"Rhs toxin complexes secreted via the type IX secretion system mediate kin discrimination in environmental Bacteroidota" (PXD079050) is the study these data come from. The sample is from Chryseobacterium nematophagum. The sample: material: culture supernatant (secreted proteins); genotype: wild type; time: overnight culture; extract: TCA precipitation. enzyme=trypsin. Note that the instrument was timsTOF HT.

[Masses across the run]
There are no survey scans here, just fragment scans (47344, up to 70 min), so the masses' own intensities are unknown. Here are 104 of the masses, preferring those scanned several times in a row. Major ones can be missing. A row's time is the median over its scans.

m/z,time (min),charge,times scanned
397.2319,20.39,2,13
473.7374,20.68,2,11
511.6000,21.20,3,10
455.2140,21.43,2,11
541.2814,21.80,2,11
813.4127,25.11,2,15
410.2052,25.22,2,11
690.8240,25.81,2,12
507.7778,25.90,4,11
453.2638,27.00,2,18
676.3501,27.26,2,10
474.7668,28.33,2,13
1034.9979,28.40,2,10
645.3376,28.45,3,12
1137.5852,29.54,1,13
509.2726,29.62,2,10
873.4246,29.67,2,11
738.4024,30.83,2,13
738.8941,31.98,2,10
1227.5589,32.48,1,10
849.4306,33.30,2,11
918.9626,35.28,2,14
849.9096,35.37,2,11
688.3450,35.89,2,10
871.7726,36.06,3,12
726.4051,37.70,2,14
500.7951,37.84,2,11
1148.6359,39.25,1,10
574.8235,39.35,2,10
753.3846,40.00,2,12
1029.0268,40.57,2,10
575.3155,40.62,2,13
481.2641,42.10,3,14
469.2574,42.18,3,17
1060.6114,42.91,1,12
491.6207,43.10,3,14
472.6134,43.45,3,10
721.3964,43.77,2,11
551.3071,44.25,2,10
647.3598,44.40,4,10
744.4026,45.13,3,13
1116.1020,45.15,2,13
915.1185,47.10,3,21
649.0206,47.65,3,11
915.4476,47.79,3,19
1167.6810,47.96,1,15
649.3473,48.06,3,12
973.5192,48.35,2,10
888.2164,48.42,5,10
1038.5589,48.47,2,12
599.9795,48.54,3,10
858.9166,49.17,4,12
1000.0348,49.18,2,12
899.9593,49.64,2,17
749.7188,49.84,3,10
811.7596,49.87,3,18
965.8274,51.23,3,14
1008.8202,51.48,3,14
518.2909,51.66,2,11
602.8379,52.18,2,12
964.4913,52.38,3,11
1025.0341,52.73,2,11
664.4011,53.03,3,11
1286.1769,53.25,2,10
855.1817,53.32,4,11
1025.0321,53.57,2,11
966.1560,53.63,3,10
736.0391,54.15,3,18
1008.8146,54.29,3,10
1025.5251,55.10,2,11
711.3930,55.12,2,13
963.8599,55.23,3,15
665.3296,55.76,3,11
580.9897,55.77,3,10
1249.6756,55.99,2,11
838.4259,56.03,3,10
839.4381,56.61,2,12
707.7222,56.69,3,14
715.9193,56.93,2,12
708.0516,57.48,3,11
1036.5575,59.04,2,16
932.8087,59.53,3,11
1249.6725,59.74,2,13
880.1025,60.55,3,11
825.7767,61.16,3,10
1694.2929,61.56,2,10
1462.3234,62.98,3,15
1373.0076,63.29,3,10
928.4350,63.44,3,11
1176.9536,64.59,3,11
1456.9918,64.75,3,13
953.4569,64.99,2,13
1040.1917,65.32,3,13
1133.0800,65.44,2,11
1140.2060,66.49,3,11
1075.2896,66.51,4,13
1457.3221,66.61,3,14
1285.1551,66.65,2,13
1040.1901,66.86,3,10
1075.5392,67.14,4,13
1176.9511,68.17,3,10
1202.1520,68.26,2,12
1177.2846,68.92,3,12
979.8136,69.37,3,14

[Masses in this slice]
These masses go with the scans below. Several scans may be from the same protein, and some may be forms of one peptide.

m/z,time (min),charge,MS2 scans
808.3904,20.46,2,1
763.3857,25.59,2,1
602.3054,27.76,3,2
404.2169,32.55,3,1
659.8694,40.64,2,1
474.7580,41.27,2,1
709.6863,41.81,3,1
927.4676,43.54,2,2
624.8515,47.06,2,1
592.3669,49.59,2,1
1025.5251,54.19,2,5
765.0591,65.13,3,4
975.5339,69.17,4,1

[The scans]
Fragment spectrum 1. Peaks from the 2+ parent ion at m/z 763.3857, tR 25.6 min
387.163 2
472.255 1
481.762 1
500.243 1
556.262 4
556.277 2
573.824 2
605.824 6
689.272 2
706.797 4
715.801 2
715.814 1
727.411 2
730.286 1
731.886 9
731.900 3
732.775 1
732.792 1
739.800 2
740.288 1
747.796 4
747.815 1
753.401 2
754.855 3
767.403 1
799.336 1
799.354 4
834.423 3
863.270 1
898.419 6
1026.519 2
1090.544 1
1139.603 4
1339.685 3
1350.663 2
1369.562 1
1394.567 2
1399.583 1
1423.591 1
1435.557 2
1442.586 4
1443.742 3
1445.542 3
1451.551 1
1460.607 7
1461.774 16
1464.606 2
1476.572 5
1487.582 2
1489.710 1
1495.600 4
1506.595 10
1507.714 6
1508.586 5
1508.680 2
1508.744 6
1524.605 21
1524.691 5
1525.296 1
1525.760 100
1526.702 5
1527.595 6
Peptide call: WEALKVENPHM[Oxidation]R [90%]
Fragment ions: b3 (387.163); a4 (472.255); b4 (500.243); y4 (556.262); y10-CH4SO^2+ (573.824); y10^2+ (605.824); b6 (727.411); prec-NH3^2+ (754.855); y6 (799.354); y7-CH4SO (834.423); y7 (898.419); y8 (1026.519); y9 (1139.603); y11 (1339.685); prec (1525.760)

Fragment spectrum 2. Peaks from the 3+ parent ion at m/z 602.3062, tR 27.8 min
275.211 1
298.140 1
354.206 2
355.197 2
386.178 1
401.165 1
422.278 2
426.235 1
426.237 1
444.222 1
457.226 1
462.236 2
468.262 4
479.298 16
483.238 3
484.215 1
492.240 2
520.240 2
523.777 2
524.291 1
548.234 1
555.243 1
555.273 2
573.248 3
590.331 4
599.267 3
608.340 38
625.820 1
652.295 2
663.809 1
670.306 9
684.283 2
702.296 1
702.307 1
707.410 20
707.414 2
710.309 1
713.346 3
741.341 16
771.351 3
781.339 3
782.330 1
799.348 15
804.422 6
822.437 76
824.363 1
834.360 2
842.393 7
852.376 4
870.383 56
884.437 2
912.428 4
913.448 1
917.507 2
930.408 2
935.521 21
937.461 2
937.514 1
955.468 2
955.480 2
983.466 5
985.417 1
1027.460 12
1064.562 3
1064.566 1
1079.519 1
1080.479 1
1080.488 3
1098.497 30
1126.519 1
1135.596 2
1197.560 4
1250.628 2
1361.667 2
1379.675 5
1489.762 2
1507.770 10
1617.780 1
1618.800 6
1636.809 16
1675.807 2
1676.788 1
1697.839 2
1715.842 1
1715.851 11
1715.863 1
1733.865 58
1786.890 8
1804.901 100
Peptide call: APEKEDAEIDVEGFKK [99%]
Fragment ions: y2 (275.211); b3 (298.140); y6^2+ (354.206); internal PEK (355.197); internal DVEG (401.165); y3 (422.278); b4 (426.235); internal EIDV (457.226); internal EGFK (462.236); y8^2+ (468.262); y4 (479.298); b9-H2O^2+ (483.238); b9^2+ (492.240); y9-H2O^2+ (523.777); b5 (555.273); y5-H2O (590.331); internal PEKED (599.267); y5 (608.340); y11^2+ (625.820); b6-H2O (652.295); b12^2+ (663.809); b6 (670.306); y6 (707.410); a7 (713.346); b7 (741.341); y7-H2O (804.422); y7 (822.437); a8 (842.393); b8-H2O (852.376); b8 (870.383); y8-H2O (917.507); y8 (935.521); a9 (955.480); b9 (983.466); y9 (1064.562); b10-H2O (1080.488); b10 (1098.497); y10 (1135.596); b11 (1197.560); y11 (1250.628); y12-H2O (1361.667); y12 (1379.675); y13-H2O (1489.762); y13 (1507.770); y14-H2O (1618.800); y14 (1636.809); y15-H2O (1715.851); y15 (1733.865); prec (1804.901)

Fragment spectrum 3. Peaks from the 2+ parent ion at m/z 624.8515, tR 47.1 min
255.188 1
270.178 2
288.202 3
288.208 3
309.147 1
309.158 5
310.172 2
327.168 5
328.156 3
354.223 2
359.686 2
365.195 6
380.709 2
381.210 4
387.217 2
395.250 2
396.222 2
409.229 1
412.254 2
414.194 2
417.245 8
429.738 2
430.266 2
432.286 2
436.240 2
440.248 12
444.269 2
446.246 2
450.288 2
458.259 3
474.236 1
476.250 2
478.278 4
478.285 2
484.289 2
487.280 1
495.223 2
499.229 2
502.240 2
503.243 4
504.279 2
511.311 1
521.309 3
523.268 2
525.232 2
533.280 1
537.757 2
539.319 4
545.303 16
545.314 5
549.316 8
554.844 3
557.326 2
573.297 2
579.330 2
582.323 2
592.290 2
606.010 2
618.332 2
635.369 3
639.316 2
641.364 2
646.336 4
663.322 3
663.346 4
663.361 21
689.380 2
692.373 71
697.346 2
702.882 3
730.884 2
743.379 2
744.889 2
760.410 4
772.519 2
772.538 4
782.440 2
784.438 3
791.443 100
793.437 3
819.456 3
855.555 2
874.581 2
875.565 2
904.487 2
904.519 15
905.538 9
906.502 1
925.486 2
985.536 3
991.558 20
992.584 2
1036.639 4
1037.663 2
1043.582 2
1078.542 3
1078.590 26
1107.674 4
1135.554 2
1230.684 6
Peptide call: GLSSIVFQEIR [99%]
Fragment ions: y2 (288.202); b4-H2O (327.168); y6-H2O^2+ (387.217); y6^2+ (396.222); y3 (417.245); a5 (430.266); b5-H2O (440.248); b5 (458.259); y8-H2O^2+ (487.280); b6-H2O (539.319); y4 (545.303); b6 (557.326); y5 (692.373); y6 (791.443); y7 (904.519); y8 (991.558); y9 (1078.590)
Likely interfering peptide: VQHIANPPADGSSIAYTLVKVVSK, 4+, precursor 624.35. Ions: b3 (365.195); b4 (478.278); b5 (549.316); b7 (760.410); y9 (1036.639); y10 (1107.674)

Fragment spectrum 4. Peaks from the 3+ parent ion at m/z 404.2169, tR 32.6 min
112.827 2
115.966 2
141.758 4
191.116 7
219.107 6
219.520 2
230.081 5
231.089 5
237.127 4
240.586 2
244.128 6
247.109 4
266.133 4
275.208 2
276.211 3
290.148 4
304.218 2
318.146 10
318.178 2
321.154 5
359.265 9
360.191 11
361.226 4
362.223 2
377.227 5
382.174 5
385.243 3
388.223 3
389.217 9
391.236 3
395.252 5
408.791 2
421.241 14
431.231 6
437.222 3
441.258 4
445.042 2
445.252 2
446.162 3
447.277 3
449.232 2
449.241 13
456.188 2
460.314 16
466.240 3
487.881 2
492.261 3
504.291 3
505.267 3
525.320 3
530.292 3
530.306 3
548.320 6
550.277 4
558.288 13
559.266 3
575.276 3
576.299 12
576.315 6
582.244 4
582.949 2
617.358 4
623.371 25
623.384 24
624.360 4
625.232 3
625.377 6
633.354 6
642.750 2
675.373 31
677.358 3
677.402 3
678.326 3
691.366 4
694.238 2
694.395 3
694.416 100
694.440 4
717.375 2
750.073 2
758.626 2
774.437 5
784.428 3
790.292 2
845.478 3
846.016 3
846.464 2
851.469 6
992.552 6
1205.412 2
Peptide call: FAFAVVEGDKK [90%]
Fragment ions: a2 (191.116); y2 (275.208); b4 (437.222); y5-H2O (558.288); y5-NH3 (559.266); y5 (576.299); b6-H2O (617.358); y6 (675.373); y7 (774.437); y8 (845.478); y9 (992.552)

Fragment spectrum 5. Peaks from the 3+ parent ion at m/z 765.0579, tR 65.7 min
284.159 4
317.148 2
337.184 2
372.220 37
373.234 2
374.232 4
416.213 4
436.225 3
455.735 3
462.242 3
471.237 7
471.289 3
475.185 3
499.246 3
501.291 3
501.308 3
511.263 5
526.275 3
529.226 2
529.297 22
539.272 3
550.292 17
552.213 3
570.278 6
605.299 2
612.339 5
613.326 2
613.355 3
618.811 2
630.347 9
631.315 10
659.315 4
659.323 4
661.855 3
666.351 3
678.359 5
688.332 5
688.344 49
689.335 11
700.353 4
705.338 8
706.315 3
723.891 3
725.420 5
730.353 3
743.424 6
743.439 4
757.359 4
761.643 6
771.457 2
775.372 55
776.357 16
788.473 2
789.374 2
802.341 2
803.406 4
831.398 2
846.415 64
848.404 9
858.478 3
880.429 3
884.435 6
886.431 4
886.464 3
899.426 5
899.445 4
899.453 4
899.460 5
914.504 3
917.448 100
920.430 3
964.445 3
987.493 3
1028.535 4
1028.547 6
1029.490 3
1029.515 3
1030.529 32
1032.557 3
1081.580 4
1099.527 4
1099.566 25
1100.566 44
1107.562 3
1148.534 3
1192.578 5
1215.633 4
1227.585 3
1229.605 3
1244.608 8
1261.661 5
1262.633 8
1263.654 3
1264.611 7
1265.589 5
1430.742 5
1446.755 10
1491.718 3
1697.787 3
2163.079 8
Peptide call: unidentified
Several fragments fit a peptide of similar m/z: ITSQVTLNGNAYIAASGC[Carbamidomethyl]VPQK, 3+, precursor 764.73. Ions: y4 (471.289); b5 (529.297); b6 (630.347); y6 (688.344); y7 (775.372); y8 (846.415); y9 (917.448); b10 (1028.535); y10 (1030.529); b12 (1262.633); b14 (1446.755)

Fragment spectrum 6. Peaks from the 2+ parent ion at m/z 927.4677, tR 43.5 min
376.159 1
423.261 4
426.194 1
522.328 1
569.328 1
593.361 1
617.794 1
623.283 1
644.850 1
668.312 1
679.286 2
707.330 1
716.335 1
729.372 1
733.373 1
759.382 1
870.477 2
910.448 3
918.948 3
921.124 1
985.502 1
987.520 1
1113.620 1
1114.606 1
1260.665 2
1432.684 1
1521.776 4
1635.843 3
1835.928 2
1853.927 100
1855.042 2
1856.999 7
Peptide call: FANNFFKDNYAVIYK [90%]
Fragment ions: y3 (423.261); y4 (522.328); y5 (593.361); b12-H2O^2+ (707.330); b12^2+ (716.335); y7 (870.477); prec-NH3^2+ (918.948); y8 (985.502); y10 (1260.665); y12 (1521.776); y13 (1635.843); prec (1853.927)

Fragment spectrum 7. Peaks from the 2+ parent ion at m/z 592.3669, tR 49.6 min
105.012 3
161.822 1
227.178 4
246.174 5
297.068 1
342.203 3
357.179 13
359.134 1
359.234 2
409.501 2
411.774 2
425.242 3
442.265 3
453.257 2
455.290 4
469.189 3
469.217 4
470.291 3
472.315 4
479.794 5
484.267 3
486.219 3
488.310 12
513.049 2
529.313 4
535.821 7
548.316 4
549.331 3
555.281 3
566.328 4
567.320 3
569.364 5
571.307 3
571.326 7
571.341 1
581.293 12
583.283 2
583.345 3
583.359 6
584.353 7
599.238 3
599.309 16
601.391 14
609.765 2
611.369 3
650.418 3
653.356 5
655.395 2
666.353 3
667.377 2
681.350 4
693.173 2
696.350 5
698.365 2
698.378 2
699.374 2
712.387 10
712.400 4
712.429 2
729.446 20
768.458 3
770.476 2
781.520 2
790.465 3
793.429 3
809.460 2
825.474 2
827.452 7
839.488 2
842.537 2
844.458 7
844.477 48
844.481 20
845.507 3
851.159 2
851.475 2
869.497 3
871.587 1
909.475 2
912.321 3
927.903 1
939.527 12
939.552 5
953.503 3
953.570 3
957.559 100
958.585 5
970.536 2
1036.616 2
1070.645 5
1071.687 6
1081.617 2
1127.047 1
Peptide call: LLLDQIELVK [99%]
Fragment ions: b2 (227.178); internal LLD (342.203); internal LDQ (357.179); b4 (455.290); y4-H2O (470.291); internal DQIE (486.219); y4 (488.310); y9^2+ (535.821); b5-NH3 (566.328); b5 (583.345); prec-H2O^2+ (583.359); y5 (601.391); y6-NH3 (712.429); y6 (729.446); b7 (825.474); y7-NH3 (827.452); y7 (844.477); y8-H2O (939.552); y8 (957.559); y9 (1070.645)

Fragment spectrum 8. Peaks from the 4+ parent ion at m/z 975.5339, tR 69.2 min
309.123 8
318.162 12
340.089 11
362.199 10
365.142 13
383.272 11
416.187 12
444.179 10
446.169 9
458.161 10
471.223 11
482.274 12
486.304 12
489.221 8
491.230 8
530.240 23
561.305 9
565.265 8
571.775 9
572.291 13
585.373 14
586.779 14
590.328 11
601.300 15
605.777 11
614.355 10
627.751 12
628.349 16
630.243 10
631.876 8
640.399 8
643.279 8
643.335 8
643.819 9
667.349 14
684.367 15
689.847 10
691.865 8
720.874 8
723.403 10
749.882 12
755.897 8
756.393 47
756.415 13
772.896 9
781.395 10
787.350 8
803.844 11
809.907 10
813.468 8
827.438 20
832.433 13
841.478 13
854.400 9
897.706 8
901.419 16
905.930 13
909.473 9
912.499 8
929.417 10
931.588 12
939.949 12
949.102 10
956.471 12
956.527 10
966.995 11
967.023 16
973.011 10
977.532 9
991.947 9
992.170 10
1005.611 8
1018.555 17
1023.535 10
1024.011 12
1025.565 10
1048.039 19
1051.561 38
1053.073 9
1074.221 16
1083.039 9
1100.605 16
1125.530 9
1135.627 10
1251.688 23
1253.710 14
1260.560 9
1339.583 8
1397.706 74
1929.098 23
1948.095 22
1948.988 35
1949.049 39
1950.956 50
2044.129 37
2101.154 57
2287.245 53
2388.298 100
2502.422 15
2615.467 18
Peptide call: NAATQ[Deamidated]LGVSEAELLLTSVGDGVTILKPEFQNILTEVK [30%]; or N[Deamidated]AATQLGVSEAELLLTSVGDGVTILKPEFQNILTEVK [10%]; or other [60%]
The peaks do not settle the modification site.
Fragment ions for the first candidate: y12^2+ (723.403); b8 (756.393); y20^2+ (1100.605); y21-NH3^2+ (1135.627); y17 (1929.098); y18 (2044.129); y19 (2101.154); y21 (2287.245); y22 (2388.298)

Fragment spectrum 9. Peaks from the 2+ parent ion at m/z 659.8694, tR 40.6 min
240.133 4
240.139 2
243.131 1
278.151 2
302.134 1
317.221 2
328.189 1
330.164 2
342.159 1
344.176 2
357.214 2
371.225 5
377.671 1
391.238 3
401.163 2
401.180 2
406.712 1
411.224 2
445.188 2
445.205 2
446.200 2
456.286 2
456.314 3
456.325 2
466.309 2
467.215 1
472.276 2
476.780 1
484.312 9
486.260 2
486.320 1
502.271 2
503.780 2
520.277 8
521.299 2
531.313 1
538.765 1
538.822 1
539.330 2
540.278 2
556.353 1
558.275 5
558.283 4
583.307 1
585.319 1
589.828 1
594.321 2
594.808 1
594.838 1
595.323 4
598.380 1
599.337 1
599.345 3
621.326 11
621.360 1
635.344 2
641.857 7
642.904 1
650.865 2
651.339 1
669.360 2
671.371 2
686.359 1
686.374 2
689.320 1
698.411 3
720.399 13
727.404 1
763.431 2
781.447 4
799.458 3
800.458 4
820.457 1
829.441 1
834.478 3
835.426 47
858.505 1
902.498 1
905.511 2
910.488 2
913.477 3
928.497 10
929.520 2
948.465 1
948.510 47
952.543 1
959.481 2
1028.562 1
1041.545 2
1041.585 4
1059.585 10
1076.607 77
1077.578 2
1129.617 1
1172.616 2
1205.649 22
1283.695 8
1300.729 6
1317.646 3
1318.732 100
Peptide call: LEKIDVTELMK [99%]
Fragment ions: b2 (243.131); y2 (278.151); internal IDV (328.189); internal VTE (330.164); internal KID (357.214); b3 (371.225); y3 (391.238); b4-H2O (466.309); b4 (484.312); internal EKID (486.260); y4-H2O (502.271); y4 (520.277); b9^2+ (521.299); y10-H2O^2+ (594.321); y10-NH3^2+ (594.808); b5 (599.337); y5 (621.326); prec-H2O^2+ (650.865); b6 (698.411); y6 (720.399); b7-H2O (781.447); b7 (799.458); y7 (835.426); b8-H2O (910.488); b8 (928.497); y8 (948.510); b9 (1041.585); y9-NH3 (1059.585); y9 (1076.607); b10 (1172.616); y10 (1205.649); prec (1318.732)

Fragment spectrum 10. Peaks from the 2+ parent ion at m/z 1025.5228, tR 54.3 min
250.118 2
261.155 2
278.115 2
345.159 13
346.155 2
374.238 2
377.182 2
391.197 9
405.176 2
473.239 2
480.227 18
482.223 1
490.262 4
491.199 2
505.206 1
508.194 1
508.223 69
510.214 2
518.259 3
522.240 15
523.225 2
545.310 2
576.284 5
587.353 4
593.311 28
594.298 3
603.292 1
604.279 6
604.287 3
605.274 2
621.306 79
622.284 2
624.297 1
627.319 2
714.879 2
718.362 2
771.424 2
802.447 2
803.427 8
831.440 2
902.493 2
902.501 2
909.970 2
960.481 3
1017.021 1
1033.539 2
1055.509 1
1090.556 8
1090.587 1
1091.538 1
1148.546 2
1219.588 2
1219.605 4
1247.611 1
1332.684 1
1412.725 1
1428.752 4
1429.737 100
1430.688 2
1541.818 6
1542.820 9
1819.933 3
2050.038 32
Peptide call: no reliable match
Several fragments fit a peptide of similar m/z: MVNYIPIEGMVSQNVLNK, 2+, precursor 1025.03. Ions: y2 (261.155); b3 (345.159); y3 (374.238); b4 (508.223); y5 (587.353); b5 (621.306); b6 (718.362); y7 (802.447); b7 (831.440); b8 (960.481); b10 (1148.546); b11 (1247.611); y13 (1428.752)

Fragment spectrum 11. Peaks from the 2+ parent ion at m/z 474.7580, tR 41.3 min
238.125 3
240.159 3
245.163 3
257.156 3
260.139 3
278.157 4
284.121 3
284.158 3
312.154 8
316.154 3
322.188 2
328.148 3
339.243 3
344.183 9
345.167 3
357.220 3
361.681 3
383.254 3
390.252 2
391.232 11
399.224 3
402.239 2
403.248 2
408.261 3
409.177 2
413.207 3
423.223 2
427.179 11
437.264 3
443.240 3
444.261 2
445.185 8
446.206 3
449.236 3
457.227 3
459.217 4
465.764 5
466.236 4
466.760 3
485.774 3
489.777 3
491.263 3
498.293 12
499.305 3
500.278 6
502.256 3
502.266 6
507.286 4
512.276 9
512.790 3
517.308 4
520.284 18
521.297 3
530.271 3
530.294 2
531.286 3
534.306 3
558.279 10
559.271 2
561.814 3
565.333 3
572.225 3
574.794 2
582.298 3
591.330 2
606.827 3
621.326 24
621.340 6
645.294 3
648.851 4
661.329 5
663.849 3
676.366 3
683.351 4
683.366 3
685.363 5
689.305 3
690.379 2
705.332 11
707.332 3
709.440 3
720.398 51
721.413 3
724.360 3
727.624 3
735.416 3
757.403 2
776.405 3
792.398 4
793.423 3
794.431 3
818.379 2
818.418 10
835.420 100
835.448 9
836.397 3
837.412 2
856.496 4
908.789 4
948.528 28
Against scan 9, this peptide measures about 370.22 Da lighter. The peaks in common include that scan's y2, y3, y4, y5, y6 and y7. Shifted by that mass: scan 9's b8 to 558.279 (b5 here).
Peptide call: IDVTELMK [99%]
Fragment ions: y2 (278.157); internal DVT (316.154); internal TEL (344.183); y3 (391.232); prec-NH3^2+ (466.236); y4-H2O (502.266); y4 (520.284); b5 (558.279); y5 (621.326); y6 (720.398); y7 (835.420)

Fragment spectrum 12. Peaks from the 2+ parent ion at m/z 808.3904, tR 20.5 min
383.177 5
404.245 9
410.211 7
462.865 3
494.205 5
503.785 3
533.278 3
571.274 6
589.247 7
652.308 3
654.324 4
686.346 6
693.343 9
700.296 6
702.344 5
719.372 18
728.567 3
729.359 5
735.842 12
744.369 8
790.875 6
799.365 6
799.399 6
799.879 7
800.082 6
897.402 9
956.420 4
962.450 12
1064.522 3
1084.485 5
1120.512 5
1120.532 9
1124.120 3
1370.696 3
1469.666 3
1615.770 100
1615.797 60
Peptide call: GTSHLGTQDWEKEK [50%]; or GTSHIGTQDWEKEK [50%]
These differ only by I and L, which have the same mass.
Fragment ions for the first candidate: b8-NH3^2+ (383.177); y3 (404.245); b7 (654.324); y5-NH3 (702.344); y5 (719.372); y12^2+ (729.359); prec-H2O^2+ (799.399); prec-NH3^2+ (799.879); b9 (897.402); y7 (962.450); y9 (1120.532); y11 (1370.696); b13 (1469.666); prec (1615.770)

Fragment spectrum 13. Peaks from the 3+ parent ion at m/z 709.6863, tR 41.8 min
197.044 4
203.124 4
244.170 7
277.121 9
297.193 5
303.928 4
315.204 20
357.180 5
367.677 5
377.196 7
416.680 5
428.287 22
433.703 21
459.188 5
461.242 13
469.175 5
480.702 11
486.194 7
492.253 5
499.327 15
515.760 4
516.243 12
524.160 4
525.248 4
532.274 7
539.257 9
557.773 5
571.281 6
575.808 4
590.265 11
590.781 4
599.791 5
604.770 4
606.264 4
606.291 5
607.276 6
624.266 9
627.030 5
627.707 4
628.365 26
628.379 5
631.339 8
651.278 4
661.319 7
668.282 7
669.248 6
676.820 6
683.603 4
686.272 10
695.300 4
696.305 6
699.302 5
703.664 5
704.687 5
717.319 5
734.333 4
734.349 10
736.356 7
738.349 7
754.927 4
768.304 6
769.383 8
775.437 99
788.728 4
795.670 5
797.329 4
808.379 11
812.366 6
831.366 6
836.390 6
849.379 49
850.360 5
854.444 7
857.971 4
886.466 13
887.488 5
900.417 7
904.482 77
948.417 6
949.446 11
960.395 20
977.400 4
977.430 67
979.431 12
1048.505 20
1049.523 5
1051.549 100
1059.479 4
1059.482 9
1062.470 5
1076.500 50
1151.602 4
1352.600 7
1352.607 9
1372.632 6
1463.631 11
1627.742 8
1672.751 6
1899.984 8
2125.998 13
Peptide call: YKAENQDQVFEFEAIAPK [99%]
Fragment ions: y2 (244.170); internal FE (277.121); y3-H2O (297.193); y3 (315.204); b6^2+ (367.677); b7-NH3^2+ (416.680); y4 (428.287); internal FEAI (461.242); b8-NH3^2+ (480.702); internal NQDQ (486.194); b4 (492.253); y5 (499.327); y10^2+ (575.808); b5 (606.291); y6 (628.365); y11-NH3^2+ (631.339); b11^2+ (676.820); b6-NH3 (717.319); b6 (734.349); y7 (775.437); b7-H2O (831.366); b7 (849.379); y8-H2O (886.466); y8 (904.482); a8 (949.446); b8-NH3 (960.395); b8 (977.430); a9 (1048.505); y9 (1051.549); b9-NH3 (1059.479); b9 (1076.500); b11 (1352.607)

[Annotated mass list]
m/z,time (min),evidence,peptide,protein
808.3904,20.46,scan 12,GTSHLGTQDWEKEK (I or L uncertain),Insulinase family protein (A0A3M7LG34)
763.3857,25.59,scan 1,WEALKVENPHM[Oxidation]R,Hemin-degrading factor (A0A3M7L732)
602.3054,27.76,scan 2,APEKEDAEIDVEGFKK,Hemin-degrading factor (A0A3M7L732)
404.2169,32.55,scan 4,FAFAVVEGDKK,Hemin-degrading factor (A0A3M7L732)
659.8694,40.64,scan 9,LEKIDVTELMK,Insulinase family protein (A0A3M7LG34)
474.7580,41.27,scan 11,IDVTELMK,Insulinase family protein (A0A3M7LG34)
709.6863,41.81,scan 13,YKAENQDQVFEFEAIAPK,Hemin-degrading factor (A0A3M7L732)
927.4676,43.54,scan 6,FANNFFKDNYAVIYK,Insulinase family protein (A0A3M7LG34)
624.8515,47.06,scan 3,GLSSIVFQEIR,Insulinase family protein (A0A3M7LG34)
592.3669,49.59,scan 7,LLLDQIELVK,Insulinase family protein (A0A3M7LG34)
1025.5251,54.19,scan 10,unknown,-
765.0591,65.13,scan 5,unknown,-
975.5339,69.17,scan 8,NAATQ[Deamidated]LGVSEAELLLTSVGDGVTILKPEFQNILTEVK (only a guess),"Hemin-degrading factor (A0A3M7L732), if the peptide is right"

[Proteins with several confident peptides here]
- Scans 1, 2, 4 and 13: 4 peptides of Hemin-degrading factor (D1632_13115, A0A3M7L732). These scans cover residues 12-23, 113-123 and 156-189 of its 342 residues. Scan 8 may belong here too.
- Scans 3, 6, 7, 9, 11 and 12: 6 peptides of Insulinase family protein (D1632_00705, A0A3M7LG34). These scans cover residues 97-110, 408-417, 482-496, 703-713 and 804-814 of its 970 residues.